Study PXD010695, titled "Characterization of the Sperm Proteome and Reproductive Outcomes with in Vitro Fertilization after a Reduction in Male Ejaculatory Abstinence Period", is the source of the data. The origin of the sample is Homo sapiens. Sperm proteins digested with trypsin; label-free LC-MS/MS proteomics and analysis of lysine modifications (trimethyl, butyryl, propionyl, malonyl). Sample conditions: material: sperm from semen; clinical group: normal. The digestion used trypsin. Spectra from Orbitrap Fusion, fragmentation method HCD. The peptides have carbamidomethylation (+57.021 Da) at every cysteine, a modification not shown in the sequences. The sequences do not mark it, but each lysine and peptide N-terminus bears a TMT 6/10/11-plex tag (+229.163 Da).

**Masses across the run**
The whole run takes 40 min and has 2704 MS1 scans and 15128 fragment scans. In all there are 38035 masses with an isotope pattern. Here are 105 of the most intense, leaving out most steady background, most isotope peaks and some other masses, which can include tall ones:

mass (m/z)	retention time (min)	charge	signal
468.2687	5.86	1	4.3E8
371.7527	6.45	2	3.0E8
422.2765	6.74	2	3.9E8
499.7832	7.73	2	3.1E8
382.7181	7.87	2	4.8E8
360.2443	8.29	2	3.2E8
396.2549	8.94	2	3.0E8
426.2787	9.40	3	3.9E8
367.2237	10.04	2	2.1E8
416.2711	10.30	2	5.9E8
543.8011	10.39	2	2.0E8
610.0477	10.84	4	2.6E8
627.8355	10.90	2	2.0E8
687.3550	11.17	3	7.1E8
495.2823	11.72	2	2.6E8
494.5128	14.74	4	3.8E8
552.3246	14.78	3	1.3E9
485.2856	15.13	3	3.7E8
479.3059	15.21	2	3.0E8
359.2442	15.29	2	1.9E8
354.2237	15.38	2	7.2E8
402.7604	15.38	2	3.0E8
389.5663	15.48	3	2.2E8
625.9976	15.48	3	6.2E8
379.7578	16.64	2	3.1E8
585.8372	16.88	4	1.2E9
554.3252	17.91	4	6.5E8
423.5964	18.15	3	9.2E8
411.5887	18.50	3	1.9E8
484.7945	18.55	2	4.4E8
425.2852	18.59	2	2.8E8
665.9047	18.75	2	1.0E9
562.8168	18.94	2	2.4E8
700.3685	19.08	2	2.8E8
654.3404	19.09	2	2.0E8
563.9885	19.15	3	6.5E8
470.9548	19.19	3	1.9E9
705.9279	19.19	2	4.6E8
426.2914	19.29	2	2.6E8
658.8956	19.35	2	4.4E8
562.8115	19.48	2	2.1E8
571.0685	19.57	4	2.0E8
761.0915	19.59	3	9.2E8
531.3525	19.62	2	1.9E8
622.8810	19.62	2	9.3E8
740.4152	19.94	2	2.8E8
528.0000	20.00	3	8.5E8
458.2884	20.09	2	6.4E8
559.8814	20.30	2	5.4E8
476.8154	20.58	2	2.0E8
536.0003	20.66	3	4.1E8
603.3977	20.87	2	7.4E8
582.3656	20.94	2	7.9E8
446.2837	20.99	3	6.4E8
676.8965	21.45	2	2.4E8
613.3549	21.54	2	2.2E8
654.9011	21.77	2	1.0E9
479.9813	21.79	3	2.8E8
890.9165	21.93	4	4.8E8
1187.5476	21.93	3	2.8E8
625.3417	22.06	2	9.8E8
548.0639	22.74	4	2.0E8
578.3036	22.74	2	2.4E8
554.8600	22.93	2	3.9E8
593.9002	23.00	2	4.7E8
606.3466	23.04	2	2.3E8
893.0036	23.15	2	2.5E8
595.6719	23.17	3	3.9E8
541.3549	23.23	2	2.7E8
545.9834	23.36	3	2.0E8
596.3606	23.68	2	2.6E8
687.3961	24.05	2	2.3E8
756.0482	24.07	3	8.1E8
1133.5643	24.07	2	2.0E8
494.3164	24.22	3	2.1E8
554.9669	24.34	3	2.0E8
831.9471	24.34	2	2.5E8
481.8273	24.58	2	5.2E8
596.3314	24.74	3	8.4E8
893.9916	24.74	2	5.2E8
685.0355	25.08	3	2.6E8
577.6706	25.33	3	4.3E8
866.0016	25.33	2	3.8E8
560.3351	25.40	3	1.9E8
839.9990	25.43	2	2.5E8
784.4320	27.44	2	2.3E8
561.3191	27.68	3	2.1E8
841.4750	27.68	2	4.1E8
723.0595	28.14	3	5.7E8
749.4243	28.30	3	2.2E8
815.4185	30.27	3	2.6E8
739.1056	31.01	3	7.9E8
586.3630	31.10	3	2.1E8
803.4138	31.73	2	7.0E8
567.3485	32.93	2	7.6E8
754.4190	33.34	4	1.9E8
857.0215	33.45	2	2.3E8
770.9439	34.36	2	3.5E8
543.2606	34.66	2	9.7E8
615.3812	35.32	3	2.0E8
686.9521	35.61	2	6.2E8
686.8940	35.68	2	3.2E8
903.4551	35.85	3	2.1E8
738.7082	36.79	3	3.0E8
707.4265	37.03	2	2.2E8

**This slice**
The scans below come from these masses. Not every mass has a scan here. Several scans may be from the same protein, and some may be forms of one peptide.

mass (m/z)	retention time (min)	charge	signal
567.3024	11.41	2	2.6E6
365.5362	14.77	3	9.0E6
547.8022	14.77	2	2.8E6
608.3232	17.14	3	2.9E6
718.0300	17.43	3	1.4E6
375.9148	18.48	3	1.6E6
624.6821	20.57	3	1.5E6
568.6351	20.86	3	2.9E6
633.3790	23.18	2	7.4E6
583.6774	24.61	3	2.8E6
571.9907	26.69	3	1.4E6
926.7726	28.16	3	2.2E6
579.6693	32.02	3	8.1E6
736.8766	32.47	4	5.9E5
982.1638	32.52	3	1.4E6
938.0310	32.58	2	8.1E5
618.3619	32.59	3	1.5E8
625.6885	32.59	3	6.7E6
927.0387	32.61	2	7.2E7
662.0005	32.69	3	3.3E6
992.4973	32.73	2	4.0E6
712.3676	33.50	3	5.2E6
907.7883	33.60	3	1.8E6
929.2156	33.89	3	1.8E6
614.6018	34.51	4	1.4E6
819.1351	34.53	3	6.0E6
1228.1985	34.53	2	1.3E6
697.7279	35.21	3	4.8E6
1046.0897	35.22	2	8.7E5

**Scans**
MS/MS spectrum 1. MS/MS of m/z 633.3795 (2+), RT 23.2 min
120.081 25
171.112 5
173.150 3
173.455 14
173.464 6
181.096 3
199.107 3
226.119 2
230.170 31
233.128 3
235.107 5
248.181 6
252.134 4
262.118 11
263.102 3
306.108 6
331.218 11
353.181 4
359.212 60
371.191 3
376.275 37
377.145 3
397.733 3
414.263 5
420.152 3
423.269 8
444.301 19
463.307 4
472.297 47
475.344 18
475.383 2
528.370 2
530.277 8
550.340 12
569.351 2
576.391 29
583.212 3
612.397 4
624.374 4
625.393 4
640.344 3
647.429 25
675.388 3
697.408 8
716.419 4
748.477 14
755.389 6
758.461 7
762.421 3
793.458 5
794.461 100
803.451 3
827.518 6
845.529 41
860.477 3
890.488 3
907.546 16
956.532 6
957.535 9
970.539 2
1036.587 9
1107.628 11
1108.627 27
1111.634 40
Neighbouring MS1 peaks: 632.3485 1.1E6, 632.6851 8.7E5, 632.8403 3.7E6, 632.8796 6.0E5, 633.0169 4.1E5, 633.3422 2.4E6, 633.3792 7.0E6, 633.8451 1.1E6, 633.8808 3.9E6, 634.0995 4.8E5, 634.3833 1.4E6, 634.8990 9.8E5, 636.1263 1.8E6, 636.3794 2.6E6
Peptide matches:
1. EIPFSSK - confident
From: Sperm acrosome-associated protein 7 (SPACA7, Q96KW9)
Peak labels: {"120.081": "immonium F", "230.170": "whole tag", "235.107": "int. FS", "331.218": "a1", "359.212": "b1", "376.275": "y1", "397.733": "y5 2+", "444.301": "a2", "463.307": "y2", "472.297": "b2", "550.340": "y3", "569.351": "b3", "624.374": "parent-H2O 2+", "697.408": "y4", "716.419": "b4", "794.461": "y5", "803.451": "b5", "890.488": "b6", "907.546": "y6"}

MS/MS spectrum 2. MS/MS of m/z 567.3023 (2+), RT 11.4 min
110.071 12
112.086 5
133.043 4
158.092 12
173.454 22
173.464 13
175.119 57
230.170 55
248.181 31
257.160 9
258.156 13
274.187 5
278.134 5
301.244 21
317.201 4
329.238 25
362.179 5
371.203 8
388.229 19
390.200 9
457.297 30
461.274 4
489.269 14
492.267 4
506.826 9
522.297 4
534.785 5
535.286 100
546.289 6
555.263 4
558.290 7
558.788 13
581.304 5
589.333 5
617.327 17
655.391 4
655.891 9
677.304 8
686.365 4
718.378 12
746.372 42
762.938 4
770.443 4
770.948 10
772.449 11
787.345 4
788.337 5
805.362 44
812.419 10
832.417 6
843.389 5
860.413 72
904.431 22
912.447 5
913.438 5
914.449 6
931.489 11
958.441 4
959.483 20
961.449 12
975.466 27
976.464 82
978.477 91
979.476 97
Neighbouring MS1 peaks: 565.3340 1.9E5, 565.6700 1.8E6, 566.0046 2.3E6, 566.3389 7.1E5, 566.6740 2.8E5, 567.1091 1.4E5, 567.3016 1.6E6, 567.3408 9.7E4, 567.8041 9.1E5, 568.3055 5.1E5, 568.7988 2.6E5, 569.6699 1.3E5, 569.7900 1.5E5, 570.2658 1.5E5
Peptide matches:
1. VQCENVR - confident
From: Disintegrin and metalloproteinase domain-containing protein 21 (ADAM21, Q9UKJ8)
Peak labels: {"112.086": "immonium R-NH3", "133.043": "immonium C(cam)", "158.092": "y1-NH3", "175.119": "y1", "230.170": "whole tag", "257.160": "y2-NH3", "274.187": "y2", "301.244": "a1", "329.238": "b1", "371.203": "y3-NH3", "388.229": "y3", "457.297": "b2", "558.290": "parent-H2O 2+", "558.788": "parent-NH3 2+", "589.333": "a3", "617.327": "b3", "677.304": "y5", "718.378": "a4", "746.372": "b4", "787.345": "y6-H2O", "788.337": "y6-NH3", "805.362": "y6", "832.417": "a5", "843.389": "b5-NH3", "860.413": "b5", "931.489": "a6", "959.483": "b6"}

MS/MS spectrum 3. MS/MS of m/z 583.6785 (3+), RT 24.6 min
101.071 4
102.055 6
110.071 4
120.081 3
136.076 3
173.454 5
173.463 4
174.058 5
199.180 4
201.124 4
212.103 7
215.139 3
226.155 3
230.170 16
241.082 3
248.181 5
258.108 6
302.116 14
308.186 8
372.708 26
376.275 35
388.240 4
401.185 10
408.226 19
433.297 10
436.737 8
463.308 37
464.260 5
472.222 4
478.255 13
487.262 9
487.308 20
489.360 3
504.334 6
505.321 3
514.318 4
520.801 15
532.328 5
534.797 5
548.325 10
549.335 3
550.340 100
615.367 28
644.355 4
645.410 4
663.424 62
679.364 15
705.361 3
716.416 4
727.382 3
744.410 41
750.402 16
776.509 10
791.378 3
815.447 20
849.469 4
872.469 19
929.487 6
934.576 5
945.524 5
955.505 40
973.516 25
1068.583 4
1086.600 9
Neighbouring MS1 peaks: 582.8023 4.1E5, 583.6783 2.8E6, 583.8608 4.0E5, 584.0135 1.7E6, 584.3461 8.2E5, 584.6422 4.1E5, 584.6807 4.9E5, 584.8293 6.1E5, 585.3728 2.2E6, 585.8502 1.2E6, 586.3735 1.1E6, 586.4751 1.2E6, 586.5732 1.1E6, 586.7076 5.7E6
Peptide matches:
1. GTVQEAGTLLSSK - confident
From: Ankyrin repeat and MYND domain-containing protein 2 (ANKMY2, Q8IV38)
Peak labels: {"101.071": "immonium Q", "102.055": "immonium E", "201.124": "int. TV", "215.139": "int. TL", "230.170": "whole tag", "258.108": "int. QE", "376.275": "y1", "388.240": "b2", "463.308": "y2", "487.308": "b3", "532.328": "y3-H2O", "550.340": "y3", "615.367": "b4", "645.410": "y4-H2O", "663.424": "y4", "716.416": "a5", "727.382": "b5-NH3", "744.410": "b5", "776.509": "y5", "815.447": "b6", "872.469": "b7", "934.576": "y7", "945.524": "a8", "955.505": "b8-H2O", "973.516": "b8", "1068.583": "b9-H2O", "1086.600": "b9"}

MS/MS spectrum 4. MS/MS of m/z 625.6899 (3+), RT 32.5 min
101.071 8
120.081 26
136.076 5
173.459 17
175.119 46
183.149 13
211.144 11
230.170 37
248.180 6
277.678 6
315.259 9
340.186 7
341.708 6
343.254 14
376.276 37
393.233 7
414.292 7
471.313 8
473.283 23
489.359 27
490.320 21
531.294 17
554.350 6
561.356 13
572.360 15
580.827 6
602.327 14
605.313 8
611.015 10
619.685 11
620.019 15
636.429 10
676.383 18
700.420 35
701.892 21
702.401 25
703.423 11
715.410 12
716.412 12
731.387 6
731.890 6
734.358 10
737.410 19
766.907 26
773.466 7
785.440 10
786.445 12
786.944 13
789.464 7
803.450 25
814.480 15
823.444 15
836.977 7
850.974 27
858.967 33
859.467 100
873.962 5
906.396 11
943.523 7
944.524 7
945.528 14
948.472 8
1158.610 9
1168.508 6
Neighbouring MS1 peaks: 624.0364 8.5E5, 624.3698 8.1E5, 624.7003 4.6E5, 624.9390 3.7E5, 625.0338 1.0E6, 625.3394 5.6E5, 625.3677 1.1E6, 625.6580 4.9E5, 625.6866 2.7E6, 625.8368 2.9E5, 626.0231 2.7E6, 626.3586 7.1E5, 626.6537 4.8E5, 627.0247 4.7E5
Peptide matches:
1. LAGTQPLEVLEAVQR with a sodium ion in place of a proton (+21.982 Da); the site is not settled - probable
From: Ubiquitin-like modifier-activating enzyme 1 (UBA1, P22314)
Peak labels: {"101.071": "immonium Q", "175.119": "y1", "230.170": "whole tag", "315.259": "a1", "343.254": "b1", "414.292": "b2", "471.313": "b3", "473.283": "y4", "554.350": "b4-H2O", "572.360": "b4", "602.327": "y5", "619.685": "parent-H2O 3+", "620.019": "parent-NH3 3+", "700.420": "b5", "715.410": "y6", "731.387": "y13 2+", "731.890": "y13 2+ isotope", "766.907": "y14 2+", "814.480": "y7", "948.472": "y8-NH3", "1158.610": "y10-NH3"}

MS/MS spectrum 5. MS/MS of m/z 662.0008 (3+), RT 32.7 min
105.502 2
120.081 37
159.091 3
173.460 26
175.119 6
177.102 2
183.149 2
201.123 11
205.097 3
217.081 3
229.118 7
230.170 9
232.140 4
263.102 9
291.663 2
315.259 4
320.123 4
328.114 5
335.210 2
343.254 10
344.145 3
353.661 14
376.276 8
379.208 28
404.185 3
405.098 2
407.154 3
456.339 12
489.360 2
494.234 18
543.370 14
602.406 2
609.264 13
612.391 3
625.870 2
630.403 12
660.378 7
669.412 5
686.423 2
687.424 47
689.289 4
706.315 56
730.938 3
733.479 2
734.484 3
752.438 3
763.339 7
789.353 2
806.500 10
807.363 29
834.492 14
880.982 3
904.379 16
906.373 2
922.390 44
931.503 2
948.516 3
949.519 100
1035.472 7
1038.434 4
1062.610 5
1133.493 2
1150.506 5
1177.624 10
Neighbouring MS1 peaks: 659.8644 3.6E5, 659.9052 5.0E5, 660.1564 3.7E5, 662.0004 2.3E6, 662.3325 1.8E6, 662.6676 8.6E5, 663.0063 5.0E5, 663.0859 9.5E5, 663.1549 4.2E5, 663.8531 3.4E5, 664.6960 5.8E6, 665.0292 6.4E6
Peptide matches:
1. LLSSGFDIDTPDDFGR - confident
From: Serine/threonine-protein phosphatase 6 regulatory ankyrin repeat subunit A (ANKRD28, O15084)
Peak labels: {"120.081": "immonium F", "175.119": "y1", "177.102": "int. GF-CO", "201.123": "int. LS", "205.097": "int. GF", "217.081": "int. DT", "229.118": "int. DI", "230.170": "whole tag", "232.140": "y2", "263.102": "int. FD", "315.259": "a1", "320.123": "int. GFD", "328.114": "int. PDD", "343.254": "b1", "344.145": "int. DID", "353.661": "y6 2+", "379.208": "y3", "404.185": "y7 2+", "407.154": "int. SGFD", "456.339": "b2", "494.234": "y4", "543.370": "b3", "602.406": "a4", "609.264": "y5", "612.391": "b4-H2O", "630.403": "b4", "669.412": "b5-H2O", "687.424": "b5", "689.289": "y6-NH3", "706.315": "y6", "789.353": "y7-H2O", "806.500": "a6", "807.363": "y7", "834.492": "b6", "904.379": "y8-H2O", "922.390": "y8", "931.503": "b7-H2O", "949.519": "b7", "1035.472": "y9", "1062.610": "b8", "1150.506": "y10", "1177.624": "b9"}

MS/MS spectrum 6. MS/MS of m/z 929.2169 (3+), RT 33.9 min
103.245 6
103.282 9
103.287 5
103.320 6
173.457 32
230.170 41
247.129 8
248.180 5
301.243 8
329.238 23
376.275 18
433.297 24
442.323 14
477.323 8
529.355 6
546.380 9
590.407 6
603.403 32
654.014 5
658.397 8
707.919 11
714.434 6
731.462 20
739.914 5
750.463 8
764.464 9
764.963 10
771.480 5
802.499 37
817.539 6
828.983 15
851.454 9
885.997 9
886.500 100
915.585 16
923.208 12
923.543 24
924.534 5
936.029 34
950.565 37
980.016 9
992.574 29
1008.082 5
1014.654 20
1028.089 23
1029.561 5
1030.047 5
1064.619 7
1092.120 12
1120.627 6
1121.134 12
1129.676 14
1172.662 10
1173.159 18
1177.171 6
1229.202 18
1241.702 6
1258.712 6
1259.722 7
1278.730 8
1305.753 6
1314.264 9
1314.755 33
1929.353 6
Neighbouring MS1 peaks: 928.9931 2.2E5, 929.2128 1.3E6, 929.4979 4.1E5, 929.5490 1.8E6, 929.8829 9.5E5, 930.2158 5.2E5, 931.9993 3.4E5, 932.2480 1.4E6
Peptide matches:
1. VISELN(deam)GKNIEDVIAQGIGK - probable
2. VISELNGKN(deam)IEDVIAQGIGK - unlikely
Same sequence; the site is what is uncertain.
From: Large ribosomal subunit protein P2 (RPLP2, P05387)
Peak labels under the best match: {"230.170": "whole tag", "301.243": "a1", "329.238": "b1", "376.275": "y1", "433.297": "y2", "442.323": "b2", "529.355": "b3", "546.380": "y3", "603.403": "y4", "658.397": "b4", "707.919": "b9 2+", "714.434": "y5-NH3", "731.462": "y5", "764.464": "b10 2+", "764.963": "b10 2+ isotope", "771.480": "b5", "802.499": "y6", "828.983": "b11 2+", "886.500": "b6", "915.585": "y7", "923.208": "parent-H2O 3+", "923.543": "parent-NH3 3+", "936.029": "b13 2+", "950.565": "y14 2+", "992.574": "b14 2+", "1008.082": "y15 2+", "1014.654": "y8", "1028.089": "b15 2+", "1064.619": "y16 2+", "1092.120": "b16 2+", "1120.627": "b17 2+", "1121.134": "b17 2+ isotope", "1129.676": "y9", "1172.662": "y18 2+", "1173.159": "y18 2+ isotope", "1177.171": "b18 2+", "1229.202": "y19 2+", "1241.702": "y10-NH3", "1258.712": "y10", "1259.722": "y10 isotope"}

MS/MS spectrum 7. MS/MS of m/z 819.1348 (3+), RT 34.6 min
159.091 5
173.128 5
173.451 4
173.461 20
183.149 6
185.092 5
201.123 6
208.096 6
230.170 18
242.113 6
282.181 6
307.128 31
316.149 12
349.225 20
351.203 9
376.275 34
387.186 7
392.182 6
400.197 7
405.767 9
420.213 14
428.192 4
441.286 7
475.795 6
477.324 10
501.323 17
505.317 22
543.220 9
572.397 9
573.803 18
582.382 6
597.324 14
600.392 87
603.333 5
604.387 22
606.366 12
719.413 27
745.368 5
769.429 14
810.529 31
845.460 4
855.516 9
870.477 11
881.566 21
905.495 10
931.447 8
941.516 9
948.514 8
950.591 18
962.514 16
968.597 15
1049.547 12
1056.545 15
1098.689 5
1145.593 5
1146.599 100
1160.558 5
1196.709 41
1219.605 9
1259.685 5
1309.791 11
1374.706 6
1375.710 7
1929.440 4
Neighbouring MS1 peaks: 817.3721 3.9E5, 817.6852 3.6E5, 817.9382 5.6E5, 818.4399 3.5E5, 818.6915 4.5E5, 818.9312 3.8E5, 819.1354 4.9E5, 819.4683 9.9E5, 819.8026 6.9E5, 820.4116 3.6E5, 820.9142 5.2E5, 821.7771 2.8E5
Peptide matches:
1. GLTVPIASIDIPSGWDVEK - confident
From: NAD(P)H-hydrate epimerase (NAXE, Q8NCW5)
Peak labels: {"159.091": "immonium W", "173.128": "int. TV-CO", "185.092": "int. PS", "201.123": "int. TV", "230.170": "whole tag", "242.113": "int. PSG", "282.181": "int. PIA", "316.149": "int. SID", "351.203": "y4-H2O 2+", "376.275": "y1", "387.186": "int. ASID", "428.192": "int. PSGW", "501.323": "b3", "505.317": "y2", "543.220": "int. PSGWD", "572.397": "a4", "573.803": "y8 2+", "582.382": "b4-H2O", "597.324": "int. PIASID", "600.392": "b4", "604.387": "y3", "719.413": "y4", "810.529": "b6", "881.566": "b7", "905.495": "y5", "950.591": "b8-H2O", "962.514": "y6", "968.597": "b8", "1049.547": "y7", "1146.599": "y8", "1196.709": "b10", "1259.685": "y9", "1309.791": "b11", "1374.706": "y10", "1375.710": "y10 isotope"}

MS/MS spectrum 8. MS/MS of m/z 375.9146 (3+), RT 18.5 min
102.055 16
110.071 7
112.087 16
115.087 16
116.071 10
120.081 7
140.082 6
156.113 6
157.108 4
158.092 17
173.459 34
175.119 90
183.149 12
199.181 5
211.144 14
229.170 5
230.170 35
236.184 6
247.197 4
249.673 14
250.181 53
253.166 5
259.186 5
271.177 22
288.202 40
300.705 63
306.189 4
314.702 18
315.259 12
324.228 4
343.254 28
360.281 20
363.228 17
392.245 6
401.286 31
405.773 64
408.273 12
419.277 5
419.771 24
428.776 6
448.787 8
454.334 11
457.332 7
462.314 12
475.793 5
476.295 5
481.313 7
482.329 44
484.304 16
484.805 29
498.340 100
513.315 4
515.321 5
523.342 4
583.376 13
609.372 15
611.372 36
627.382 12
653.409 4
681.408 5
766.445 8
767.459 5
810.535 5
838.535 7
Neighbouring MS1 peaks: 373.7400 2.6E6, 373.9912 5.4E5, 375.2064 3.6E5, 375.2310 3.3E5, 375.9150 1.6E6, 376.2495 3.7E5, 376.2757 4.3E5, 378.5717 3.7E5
Peptide matches:
1. LREPLLR - confident
From: Mucosa-associated lymphoid tissue lymphoma translocation protein 1 (MALT1, Q9UDY8)
Peak labels: {"102.055": "immonium E", "112.087": "immonium R-NH3", "157.108": "y1-H2O", "158.092": "y1-NH3", "175.119": "y1", "183.149": "int. PL-CO", "211.144": "int. PL", "230.170": "whole tag", "249.673": "y4 2+", "250.181": "b2 2+", "271.177": "y2-NH3", "288.202": "y2", "306.189": "b3-NH3 2+", "314.702": "b3 2+", "315.259": "a1", "324.228": "int. PLL", "343.254": "b1", "363.228": "b4 2+", "392.245": "y6 2+", "401.286": "y3", "419.771": "b5 2+", "481.313": "y4-NH3", "482.329": "b2-NH3", "498.340": "y4", "609.372": "y5-H2O", "611.372": "b3-NH3", "627.382": "y5", "810.535": "a5", "838.535": "b5"}

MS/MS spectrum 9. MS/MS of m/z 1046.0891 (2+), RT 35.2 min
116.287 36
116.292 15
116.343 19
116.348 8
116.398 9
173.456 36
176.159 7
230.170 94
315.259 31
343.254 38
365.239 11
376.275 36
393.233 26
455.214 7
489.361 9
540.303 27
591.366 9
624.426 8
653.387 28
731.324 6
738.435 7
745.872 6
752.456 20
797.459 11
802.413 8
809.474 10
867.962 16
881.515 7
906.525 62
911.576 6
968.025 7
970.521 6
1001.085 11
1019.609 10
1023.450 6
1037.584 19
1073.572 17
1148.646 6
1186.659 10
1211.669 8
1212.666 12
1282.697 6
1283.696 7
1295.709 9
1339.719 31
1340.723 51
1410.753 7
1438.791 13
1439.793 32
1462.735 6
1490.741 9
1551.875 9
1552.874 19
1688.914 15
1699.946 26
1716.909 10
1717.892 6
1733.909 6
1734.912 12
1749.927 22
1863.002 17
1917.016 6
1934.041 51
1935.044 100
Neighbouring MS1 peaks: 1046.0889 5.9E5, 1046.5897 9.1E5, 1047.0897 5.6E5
Peptide matches:
1. YFLVGAGAIGCELLK with a sodium ion in place of a proton (+21.982 Da); the site is not settled - probable
From: Ubiquitin-like modifier-activating enzyme 1 (UBA1, P22314)
Peak labels: {"230.170": "whole tag", "365.239": "a1", "376.275": "y1", "393.233": "b1", "489.361": "y2", "540.303": "b2", "653.387": "b3", "752.456": "b4", "809.474": "b5", "970.521": "y6", "1037.584": "parent-NH3 2+", "1211.669": "y9", "1212.666": "y9 isotope", "1282.697": "y10", "1283.696": "y10 isotope", "1339.719": "y11", "1438.791": "y12", "1551.875": "y13"}

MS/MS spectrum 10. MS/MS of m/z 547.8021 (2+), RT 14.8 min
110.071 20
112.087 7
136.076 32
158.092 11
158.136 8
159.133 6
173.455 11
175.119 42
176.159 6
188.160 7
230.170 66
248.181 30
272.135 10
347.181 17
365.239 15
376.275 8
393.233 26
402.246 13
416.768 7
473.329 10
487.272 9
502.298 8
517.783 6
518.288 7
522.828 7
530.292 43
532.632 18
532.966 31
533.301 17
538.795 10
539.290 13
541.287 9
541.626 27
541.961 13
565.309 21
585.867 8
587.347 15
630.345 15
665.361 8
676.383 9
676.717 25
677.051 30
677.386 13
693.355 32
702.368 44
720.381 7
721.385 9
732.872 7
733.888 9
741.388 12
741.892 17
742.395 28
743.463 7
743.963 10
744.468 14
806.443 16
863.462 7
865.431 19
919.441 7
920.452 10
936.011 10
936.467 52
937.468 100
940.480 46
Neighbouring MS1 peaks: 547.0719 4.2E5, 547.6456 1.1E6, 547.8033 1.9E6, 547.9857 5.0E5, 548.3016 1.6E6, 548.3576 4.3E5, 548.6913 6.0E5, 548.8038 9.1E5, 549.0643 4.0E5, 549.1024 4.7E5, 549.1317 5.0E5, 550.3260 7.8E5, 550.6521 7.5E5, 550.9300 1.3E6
Peptide matches:
1. YHYLGGR - confident
From: NAD(P)H-hydrate epimerase (NAXE, Q8NCW5)
Peak labels: {"110.071": "immonium H", "112.087": "immonium R-NH3", "136.076": "immonium Y", "158.092": "y1-NH3", "175.119": "y1", "230.170": "whole tag", "272.135": "y3-NH3", "365.239": "a1", "393.233": "b1", "402.246": "y4", "502.298": "a2", "530.292": "b2", "538.795": "parent-H2O 2+", "539.290": "parent-NH3 2+", "565.309": "y5", "665.361": "a3", "693.355": "b3", "702.368": "y6", "806.443": "b4", "863.462": "b5"}

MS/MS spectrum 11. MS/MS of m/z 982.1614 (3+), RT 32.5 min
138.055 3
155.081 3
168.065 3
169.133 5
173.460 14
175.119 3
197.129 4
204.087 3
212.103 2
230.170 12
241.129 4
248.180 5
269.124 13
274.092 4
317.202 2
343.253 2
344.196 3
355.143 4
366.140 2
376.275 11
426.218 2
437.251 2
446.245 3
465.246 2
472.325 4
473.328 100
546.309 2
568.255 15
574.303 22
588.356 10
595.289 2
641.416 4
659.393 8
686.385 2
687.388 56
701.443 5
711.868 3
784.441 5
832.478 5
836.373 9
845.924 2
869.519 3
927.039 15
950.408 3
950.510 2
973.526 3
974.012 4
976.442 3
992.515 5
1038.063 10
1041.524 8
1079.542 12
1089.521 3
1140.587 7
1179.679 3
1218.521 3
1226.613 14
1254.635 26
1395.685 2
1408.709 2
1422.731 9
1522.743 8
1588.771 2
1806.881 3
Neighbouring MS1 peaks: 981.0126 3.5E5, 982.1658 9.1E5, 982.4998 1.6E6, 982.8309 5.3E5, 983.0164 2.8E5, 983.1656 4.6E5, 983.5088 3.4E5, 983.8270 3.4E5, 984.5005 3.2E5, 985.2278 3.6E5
Peptide matches:
1. SEQLPPCVNPGNPVFSCMLDPK - confident
From: Piercer of microtubule wall 2 protein (PIERCE2, H3BRN8)
Peak labels: {"155.081": "int. PG", "169.133": "int. PV-CO", "197.129": "int. PV", "212.103": "int. NP", "230.170": "whole tag", "269.124": "int. NPG", "317.202": "b1", "344.196": "int. PVF", "355.143": "int. PPC", "376.275": "y1", "446.245": "b2", "465.246": "int. PGNPV", "473.328": "y2", "546.309": "a3", "568.255": "int. PPCVN", "574.303": "b3", "588.356": "y3", "659.393": "a4", "687.388": "b4", "701.443": "y4", "711.868": "y10 2+", "784.441": "b5", "832.478": "y5", "845.924": "y13 2+", "992.515": "y6", "1041.524": "b7", "1079.542": "y7", "1140.587": "b8", "1226.613": "y8", "1254.635": "b9", "1408.709": "b11", "1422.731": "y10", "1522.743": "b12"}

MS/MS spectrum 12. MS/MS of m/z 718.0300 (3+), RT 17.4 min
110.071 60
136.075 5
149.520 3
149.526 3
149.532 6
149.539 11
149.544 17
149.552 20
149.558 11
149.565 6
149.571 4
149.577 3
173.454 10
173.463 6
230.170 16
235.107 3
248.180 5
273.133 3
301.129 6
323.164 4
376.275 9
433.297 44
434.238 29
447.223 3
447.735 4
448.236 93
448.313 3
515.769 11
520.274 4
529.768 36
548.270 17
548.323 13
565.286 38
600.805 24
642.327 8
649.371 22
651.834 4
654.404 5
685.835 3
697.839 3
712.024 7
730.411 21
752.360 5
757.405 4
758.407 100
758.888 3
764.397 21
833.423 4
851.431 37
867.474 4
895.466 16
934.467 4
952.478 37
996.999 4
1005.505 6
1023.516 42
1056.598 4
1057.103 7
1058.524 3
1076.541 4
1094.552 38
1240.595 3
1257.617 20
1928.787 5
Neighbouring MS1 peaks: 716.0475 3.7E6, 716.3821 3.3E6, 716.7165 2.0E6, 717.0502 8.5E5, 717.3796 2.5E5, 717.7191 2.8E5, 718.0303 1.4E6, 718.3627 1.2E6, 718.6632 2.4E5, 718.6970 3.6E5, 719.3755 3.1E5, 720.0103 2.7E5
Peptide matches:
1. GCTPLHYAATSDTDGK - confident
From: Serine/threonine-protein phosphatase 6 regulatory ankyrin repeat subunit A (ANKRD28, O15084)
Peak labels: {"110.071": "immonium H", "136.075": "immonium Y", "230.170": "whole tag", "235.107": "int. YA", "273.133": "int. HY-CO", "301.129": "int. HY", "376.275": "y1", "433.297": "y2", "447.223": "b2", "448.236": "b6 2+", "520.274": "a3", "529.768": "b7 2+", "548.270": "b3", "548.323": "y3", "565.286": "b8 2+", "600.805": "b9 2+", "642.327": "b10-H2O 2+", "649.371": "y4", "685.835": "b11-H2O 2+", "697.839": "y11 2+", "712.024": "parent-H2O 3+", "730.411": "a5", "752.360": "b12 2+", "758.407": "b5", "764.397": "y5", "833.423": "y6-H2O", "851.431": "y6", "867.474": "a6", "895.466": "b6", "934.467": "y7-H2O", "952.478": "y7", "1005.505": "y8-H2O", "1023.516": "y8", "1058.524": "b7", "1076.541": "y9-H2O", "1094.552": "y9", "1240.595": "y10-NH3", "1257.617": "y10"}

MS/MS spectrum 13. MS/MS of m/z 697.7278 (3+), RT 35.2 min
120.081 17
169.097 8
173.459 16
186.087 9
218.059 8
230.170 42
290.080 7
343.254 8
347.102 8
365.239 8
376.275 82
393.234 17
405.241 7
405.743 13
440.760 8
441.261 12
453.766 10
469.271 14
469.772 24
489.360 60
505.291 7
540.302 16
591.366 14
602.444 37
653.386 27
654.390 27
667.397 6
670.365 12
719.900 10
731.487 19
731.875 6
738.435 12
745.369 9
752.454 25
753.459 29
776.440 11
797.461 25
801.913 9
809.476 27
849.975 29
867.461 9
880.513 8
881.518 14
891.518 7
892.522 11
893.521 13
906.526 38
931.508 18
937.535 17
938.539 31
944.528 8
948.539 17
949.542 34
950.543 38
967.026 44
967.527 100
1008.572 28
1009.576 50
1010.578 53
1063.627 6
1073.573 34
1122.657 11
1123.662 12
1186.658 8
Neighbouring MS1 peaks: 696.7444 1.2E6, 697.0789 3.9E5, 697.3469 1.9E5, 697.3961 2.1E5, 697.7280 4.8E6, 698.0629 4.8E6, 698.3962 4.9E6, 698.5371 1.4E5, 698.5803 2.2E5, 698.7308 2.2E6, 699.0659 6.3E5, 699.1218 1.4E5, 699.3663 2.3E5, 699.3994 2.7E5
The same neutral mass and time as scan 9, whose b2, b3, b4, b5 and y2 are here too. So it is probably the same peptide, though this scan can't settle it alone.
Peptide matches: no peptide assigned

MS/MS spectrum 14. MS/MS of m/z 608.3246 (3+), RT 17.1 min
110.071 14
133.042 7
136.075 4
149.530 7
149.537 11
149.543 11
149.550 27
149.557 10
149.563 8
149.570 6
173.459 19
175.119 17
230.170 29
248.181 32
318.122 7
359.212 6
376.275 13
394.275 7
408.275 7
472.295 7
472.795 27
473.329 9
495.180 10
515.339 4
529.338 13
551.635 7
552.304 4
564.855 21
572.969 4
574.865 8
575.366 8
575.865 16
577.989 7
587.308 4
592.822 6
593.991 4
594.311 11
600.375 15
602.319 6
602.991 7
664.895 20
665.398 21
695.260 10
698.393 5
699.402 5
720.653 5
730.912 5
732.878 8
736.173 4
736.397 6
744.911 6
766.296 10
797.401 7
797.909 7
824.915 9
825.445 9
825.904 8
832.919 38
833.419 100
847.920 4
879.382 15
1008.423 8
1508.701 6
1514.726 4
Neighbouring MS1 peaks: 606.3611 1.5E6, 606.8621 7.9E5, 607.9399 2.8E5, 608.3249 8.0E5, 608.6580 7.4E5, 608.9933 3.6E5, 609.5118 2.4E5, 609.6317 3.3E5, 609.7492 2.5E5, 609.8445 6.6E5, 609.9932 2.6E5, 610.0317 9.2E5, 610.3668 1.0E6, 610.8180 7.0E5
Peptide matches:
1. EKVELAAECCR - confident
From: Rho guanine nucleotide exchange factor 1 (ARHGEF1, Q92888)
Peak labels: {"133.042": "immonium C(cam)", "175.119": "y1", "230.170": "whole tag", "318.122": "y2-NH3", "359.212": "b1", "408.275": "b3 2+", "472.795": "b4 2+", "495.180": "y3", "529.338": "b5 2+", "564.855": "b6 2+", "600.375": "b7 2+", "602.319": "parent-H2O 3+", "664.895": "b8 2+", "665.398": "b8 2+ isotope", "695.260": "y5", "732.878": "y10 2+", "736.397": "b9-NH3 2+", "744.911": "b9 2+", "766.296": "y6", "879.382": "y7", "1008.423": "y8"}

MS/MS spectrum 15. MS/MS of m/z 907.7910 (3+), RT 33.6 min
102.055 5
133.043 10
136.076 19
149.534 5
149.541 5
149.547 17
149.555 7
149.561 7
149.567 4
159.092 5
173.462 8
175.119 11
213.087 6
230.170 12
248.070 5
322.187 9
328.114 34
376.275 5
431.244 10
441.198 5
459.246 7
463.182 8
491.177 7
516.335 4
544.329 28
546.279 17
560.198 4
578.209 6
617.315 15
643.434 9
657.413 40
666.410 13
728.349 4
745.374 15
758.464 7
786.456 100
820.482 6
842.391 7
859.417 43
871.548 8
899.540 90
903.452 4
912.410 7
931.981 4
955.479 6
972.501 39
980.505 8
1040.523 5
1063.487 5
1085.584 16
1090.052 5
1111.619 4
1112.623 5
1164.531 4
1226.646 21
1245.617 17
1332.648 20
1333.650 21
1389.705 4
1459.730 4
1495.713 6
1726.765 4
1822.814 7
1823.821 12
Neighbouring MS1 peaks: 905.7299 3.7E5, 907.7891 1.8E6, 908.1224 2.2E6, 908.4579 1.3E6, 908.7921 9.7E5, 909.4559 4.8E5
Peptide matches:
1. NSLIELPDDYSCLLNQASHFR - confident
From: E3 ubiquitin-protein ligase UBR1 (UBR1, Q8IWV7)
Peak labels: {"102.055": "immonium E", "133.043": "immonium C(cam)", "136.076": "immonium Y", "175.119": "y1", "213.087": "int. PD", "230.170": "whole tag", "248.070": "int. SC", "322.187": "y2", "328.114": "int. PDD", "431.244": "b2", "441.198": "int. LPDD", "459.246": "y3", "491.177": "int. PDDY", "516.335": "a3", "544.329": "b3", "546.279": "y4", "578.209": "int. PDDYS", "617.315": "y5", "657.413": "b4", "728.349": "y6-NH3", "745.374": "y6", "758.464": "a5", "786.456": "b5", "842.391": "y7-NH3", "859.417": "y7", "871.548": "a6", "899.540": "b6", "955.479": "y8-NH3", "972.501": "y8", "1085.584": "y9", "1111.619": "b8", "1112.623": "b8 isotope", "1226.646": "b9", "1245.617": "y10", "1332.648": "y11", "1333.650": "y11 isotope", "1389.705": "b10", "1495.713": "y12", "1822.814": "y15", "1823.821": "y15 isotope"}

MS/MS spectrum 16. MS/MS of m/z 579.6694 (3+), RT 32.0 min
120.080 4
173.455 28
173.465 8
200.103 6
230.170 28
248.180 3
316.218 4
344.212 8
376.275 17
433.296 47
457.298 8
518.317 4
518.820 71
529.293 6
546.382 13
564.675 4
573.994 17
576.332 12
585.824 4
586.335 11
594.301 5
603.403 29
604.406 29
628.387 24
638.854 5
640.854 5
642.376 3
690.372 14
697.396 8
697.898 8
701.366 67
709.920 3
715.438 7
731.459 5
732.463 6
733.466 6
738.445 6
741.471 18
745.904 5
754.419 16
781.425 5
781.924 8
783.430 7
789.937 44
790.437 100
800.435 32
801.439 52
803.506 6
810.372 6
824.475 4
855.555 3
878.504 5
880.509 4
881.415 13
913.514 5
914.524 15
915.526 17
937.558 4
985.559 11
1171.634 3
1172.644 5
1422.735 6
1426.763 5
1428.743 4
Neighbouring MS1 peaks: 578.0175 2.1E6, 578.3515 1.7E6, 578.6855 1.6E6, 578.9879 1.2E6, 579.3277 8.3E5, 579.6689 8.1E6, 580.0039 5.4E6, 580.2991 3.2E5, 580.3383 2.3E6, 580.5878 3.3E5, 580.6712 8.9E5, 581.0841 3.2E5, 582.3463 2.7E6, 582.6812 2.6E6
Peptide matches: unknown

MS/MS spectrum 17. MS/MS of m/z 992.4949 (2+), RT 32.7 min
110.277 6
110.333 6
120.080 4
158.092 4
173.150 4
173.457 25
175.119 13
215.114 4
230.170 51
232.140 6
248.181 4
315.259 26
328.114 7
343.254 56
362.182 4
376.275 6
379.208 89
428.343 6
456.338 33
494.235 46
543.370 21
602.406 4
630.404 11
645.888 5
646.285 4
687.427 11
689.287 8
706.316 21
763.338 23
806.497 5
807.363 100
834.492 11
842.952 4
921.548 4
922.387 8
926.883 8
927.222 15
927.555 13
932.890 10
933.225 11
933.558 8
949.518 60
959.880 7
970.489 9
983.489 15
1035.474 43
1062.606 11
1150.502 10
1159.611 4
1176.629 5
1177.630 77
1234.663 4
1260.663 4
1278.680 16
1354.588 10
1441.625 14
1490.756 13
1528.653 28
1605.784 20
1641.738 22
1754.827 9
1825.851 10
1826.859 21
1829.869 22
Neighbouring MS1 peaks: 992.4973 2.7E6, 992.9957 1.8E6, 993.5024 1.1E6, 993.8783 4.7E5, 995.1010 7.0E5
The same neutral mass as scan 5, at another charge and at about the same time. Recurring here: scan 5's y2, y3, y4, y6, y7, y8, y9 and y10.
Peptide matches:
1. LLSSGFDIDTPDDFGR - confident
From: Serine/threonine-protein phosphatase 6 regulatory ankyrin repeat subunit A (ANKRD28, O15084)
Peak labels: {"120.080": "immonium F", "158.092": "y1-NH3", "175.119": "y1", "215.114": "y2-NH3", "230.170": "whole tag", "232.140": "y2", "315.259": "a1", "328.114": "int. PDD", "343.254": "b1", "362.182": "y3-NH3", "379.208": "y3", "428.343": "a2", "456.338": "b2", "494.235": "y4", "543.370": "b3", "602.406": "a4", "630.404": "b4", "687.427": "b5", "689.287": "y6-NH3", "706.316": "y6", "806.497": "a6", "807.363": "y7", "834.492": "b6", "922.387": "y8", "949.518": "b7", "983.489": "parent-H2O 2+", "1035.474": "y9", "1062.606": "b8", "1150.502": "y10", "1159.611": "b9-H2O", "1177.630": "b9", "1260.663": "b10-H2O", "1278.680": "b10", "1354.588": "y12", "1441.625": "y13", "1490.756": "b12", "1528.653": "y14", "1605.784": "b13", "1641.738": "y15"}

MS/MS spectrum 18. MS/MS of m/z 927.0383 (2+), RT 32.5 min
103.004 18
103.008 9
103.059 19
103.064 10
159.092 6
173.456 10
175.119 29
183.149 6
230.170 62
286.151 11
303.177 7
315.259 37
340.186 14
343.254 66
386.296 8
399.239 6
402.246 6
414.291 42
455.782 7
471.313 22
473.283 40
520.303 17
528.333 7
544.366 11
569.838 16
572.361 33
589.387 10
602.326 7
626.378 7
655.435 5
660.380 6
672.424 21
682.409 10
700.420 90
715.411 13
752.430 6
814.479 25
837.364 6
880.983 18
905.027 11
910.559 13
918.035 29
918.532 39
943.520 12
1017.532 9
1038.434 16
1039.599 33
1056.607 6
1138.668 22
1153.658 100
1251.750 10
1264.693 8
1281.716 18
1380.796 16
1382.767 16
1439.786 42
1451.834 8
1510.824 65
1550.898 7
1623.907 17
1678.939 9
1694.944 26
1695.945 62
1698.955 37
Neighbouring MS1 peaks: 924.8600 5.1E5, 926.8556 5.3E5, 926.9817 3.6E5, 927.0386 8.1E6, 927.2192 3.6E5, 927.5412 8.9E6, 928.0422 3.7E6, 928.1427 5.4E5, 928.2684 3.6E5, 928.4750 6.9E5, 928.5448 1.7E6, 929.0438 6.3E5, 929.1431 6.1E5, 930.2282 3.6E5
Relative to scan 4, the neutral mass is about 21.99 Da lighter. The peaks in common include scan 4's b3, b4, b5, y1, y4, y5, y6 and y7.
Peptide matches:
1. LAGTQPLEVLEAVQR - confident
From: Ubiquitin-like modifier-activating enzyme 1 (UBA1, P22314)
Peak labels: {"175.119": "y1", "230.170": "whole tag", "286.151": "y2-NH3", "303.177": "y2", "315.259": "a1", "340.186": "int. PLE", "343.254": "b1", "386.296": "a2", "402.246": "y3", "414.291": "b2", "471.313": "b3", "473.283": "y4", "544.366": "a4", "572.361": "b4", "602.326": "y5", "672.424": "a5", "682.409": "b5-H2O", "700.420": "b5", "715.411": "y6", "814.479": "y7", "910.559": "b7", "918.035": "parent-H2O 2+", "918.532": "parent-NH3 2+", "943.520": "y8", "1039.599": "b8", "1056.607": "y9", "1138.668": "b9", "1153.658": "y10", "1251.750": "b10", "1264.693": "y11-NH3", "1281.716": "y11", "1380.796": "b11", "1382.767": "y12", "1439.786": "y13", "1451.834": "b12", "1510.824": "y14", "1550.898": "b13"}

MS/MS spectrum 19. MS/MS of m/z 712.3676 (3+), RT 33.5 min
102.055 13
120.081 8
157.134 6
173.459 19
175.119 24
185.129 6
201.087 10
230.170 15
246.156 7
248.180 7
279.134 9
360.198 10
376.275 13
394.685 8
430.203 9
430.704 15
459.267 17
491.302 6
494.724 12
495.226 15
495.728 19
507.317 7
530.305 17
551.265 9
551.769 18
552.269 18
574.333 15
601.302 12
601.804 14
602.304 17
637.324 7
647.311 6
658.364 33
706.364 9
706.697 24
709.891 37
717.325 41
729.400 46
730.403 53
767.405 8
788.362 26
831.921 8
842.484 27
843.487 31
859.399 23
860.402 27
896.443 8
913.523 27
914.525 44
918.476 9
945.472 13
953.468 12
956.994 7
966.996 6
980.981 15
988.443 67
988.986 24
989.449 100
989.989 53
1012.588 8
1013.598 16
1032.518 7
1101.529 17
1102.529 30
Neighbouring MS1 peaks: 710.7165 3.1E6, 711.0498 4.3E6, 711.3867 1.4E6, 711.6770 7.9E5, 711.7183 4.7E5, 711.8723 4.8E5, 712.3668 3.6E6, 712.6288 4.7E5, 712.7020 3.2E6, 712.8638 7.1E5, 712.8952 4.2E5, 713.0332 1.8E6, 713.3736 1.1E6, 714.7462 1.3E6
Peptide matches: no reliable match

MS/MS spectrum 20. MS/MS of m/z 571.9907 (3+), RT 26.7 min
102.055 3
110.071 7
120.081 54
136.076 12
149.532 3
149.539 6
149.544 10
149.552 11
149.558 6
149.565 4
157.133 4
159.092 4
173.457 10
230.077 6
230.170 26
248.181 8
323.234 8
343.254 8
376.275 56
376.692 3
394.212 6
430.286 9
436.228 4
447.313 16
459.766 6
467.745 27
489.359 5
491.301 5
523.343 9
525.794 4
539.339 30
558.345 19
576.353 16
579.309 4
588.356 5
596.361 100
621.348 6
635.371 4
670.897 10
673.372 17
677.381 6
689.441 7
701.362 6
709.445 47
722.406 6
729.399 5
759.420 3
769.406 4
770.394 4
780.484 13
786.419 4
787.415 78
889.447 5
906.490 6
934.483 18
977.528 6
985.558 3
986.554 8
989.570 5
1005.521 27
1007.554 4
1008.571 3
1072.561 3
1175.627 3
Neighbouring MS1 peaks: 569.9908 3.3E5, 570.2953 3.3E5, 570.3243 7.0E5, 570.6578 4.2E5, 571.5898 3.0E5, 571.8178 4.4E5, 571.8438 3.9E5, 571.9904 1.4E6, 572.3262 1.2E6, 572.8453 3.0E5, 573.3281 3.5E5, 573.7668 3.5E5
Peptide matches:
1. LSQN(deam)NFALGYK - confident
From: Non-selective voltage-gated ion channel VDAC3 (VDAC3, Q9Y277)
Peak labels: {"120.081": "immonium F", "136.076": "immonium Y", "230.077": "int. N(deam)N", "230.170": "whole tag", "343.254": "b1", "376.275": "y1", "430.286": "b2", "539.339": "y2", "558.345": "b3", "596.361": "y3", "673.372": "b4", "709.445": "y4", "759.420": "a5", "769.406": "b5-H2O", "770.394": "b5-NH3", "780.484": "y5", "787.415": "b5", "906.490": "a6", "934.483": "b6", "977.528": "a7", "1005.521": "b7", "1175.627": "b9"}

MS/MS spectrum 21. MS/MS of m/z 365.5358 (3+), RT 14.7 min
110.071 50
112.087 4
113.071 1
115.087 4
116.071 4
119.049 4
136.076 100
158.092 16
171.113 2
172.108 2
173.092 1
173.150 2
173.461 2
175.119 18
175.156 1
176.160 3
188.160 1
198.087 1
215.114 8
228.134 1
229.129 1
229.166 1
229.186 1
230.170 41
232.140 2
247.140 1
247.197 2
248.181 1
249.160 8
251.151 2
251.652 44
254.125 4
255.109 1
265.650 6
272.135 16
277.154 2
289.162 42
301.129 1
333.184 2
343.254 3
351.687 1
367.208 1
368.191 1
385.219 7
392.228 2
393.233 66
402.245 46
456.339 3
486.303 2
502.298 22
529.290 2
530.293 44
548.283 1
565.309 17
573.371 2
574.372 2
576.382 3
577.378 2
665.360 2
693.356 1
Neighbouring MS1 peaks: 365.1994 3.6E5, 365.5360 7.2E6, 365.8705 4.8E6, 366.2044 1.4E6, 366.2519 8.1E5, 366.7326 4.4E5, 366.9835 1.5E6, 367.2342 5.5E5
Same neutral mass as scan 10, in a different charge state and at about the same time. Shared peaks include scan 10's b1, b2, b3, y1, y4 and y5.
Peptide matches:
1. YHYLGGR - confident
From: NAD(P)H-hydrate epimerase (NAXE, Q8NCW5)
Peak labels: {"110.071": "immonium H", "112.087": "immonium R-NH3", "136.076": "immonium Y", "158.092": "y1-NH3", "171.113": "int. LG", "175.119": "y1", "215.114": "y2-NH3", "228.134": "int. LGG", "230.170": "whole tag", "232.140": "y2", "249.160": "int. YL-CO", "265.650": "b2 2+", "272.135": "y3-NH3", "277.154": "int. YL", "289.162": "y3", "301.129": "int. HY", "351.687": "y6 2+", "385.219": "y4-NH3", "393.233": "b1", "402.245": "y4", "502.298": "a2", "530.293": "b2", "548.283": "y5-NH3", "565.309": "y5", "665.360": "a3", "693.356": "b3"}

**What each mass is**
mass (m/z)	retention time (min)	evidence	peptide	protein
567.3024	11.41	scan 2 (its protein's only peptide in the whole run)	VQCENVR	ADAM21 (rests on one peptide)
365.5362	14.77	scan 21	YHYLGGR	NAXE
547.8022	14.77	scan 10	YHYLGGR	NAXE
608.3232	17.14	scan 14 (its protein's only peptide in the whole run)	EKVELAAECCR	ARHGEF1 (rests on one peptide)
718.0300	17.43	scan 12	GCTPLHYAATSDTDGK	ANKRD28
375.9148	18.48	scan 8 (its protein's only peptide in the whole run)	LREPLLR	MALT1 (rests on one peptide)
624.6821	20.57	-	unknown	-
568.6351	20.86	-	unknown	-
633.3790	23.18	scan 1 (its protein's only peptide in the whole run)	EIPFSSK	SPACA7 (rests on one peptide)
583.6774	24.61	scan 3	GTVQEAGTLLSSK	ANKMY2
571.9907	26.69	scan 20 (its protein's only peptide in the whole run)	LSQN(deam)NFALGYK	VDAC3 (rests on one peptide)
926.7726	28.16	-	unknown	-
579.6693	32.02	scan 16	unknown	-
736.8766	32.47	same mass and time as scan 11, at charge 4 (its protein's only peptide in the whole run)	SEQLPPCVNPGNPVFSCMLDPK	PIERCE2 (rests on one peptide)
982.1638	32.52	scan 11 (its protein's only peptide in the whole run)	SEQLPPCVNPGNPVFSCMLDPK	PIERCE2 (rests on one peptide)
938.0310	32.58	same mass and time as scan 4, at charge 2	LAGTQPLEVLEAVQR and a sodium ion in place of a proton (+21.982 Da), position not fixed by the fragments	UBA1
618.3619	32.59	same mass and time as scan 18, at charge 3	LAGTQPLEVLEAVQR	UBA1
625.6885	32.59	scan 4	LAGTQPLEVLEAVQR and a sodium ion in place of a proton (+21.982 Da), position not fixed by the fragments	UBA1
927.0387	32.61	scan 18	LAGTQPLEVLEAVQR	UBA1
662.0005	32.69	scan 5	LLSSGFDIDTPDDFGR	ANKRD28
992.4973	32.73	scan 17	LLSSGFDIDTPDDFGR	ANKRD28
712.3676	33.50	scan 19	unknown	-
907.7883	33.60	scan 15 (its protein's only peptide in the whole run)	NSLIELPDDYSCLLNQASHFR	UBR1 (rests on one peptide)
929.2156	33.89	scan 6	VISELN(deam)GKNIEDVIAQGIGK (site uncertain)	RPLP2
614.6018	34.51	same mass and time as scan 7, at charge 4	GLTVPIASIDIPSGWDVEK	NAXE
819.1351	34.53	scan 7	GLTVPIASIDIPSGWDVEK	NAXE
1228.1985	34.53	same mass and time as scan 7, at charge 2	GLTVPIASIDIPSGWDVEK	NAXE
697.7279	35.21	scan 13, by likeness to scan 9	YFLVGAGAIGCELLK with a sodium ion in place of a proton (+21.982 Da); the site is not settled	UBA1
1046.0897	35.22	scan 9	YFLVGAGAIGCELLK + a sodium ion in place of a proton (+21.982 Da) (site open)	UBA1

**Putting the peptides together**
- Scans 4, 9 and 18: 2 peptides of Ubiquitin-like modifier-activating enzyme 1 (UBA1, P22314). These scans cover residues 471-485 and 679-693 of its 1058 residues.
- Scans 5, 12 and 17: 2 peptides of Serine/threonine-protein phosphatase 6 regulatory ankyrin repeat subunit A (ANKRD28, O15084). These scans cover residues 391-406 and 471-486 of its 1053 residues.
- Scans 7, 10 and 21: 2 peptides of NAD(P)H-hydrate epimerase (NAXE, Q8NCW5). These scans cover residues 209-227 and 255-261 of its 288 residues.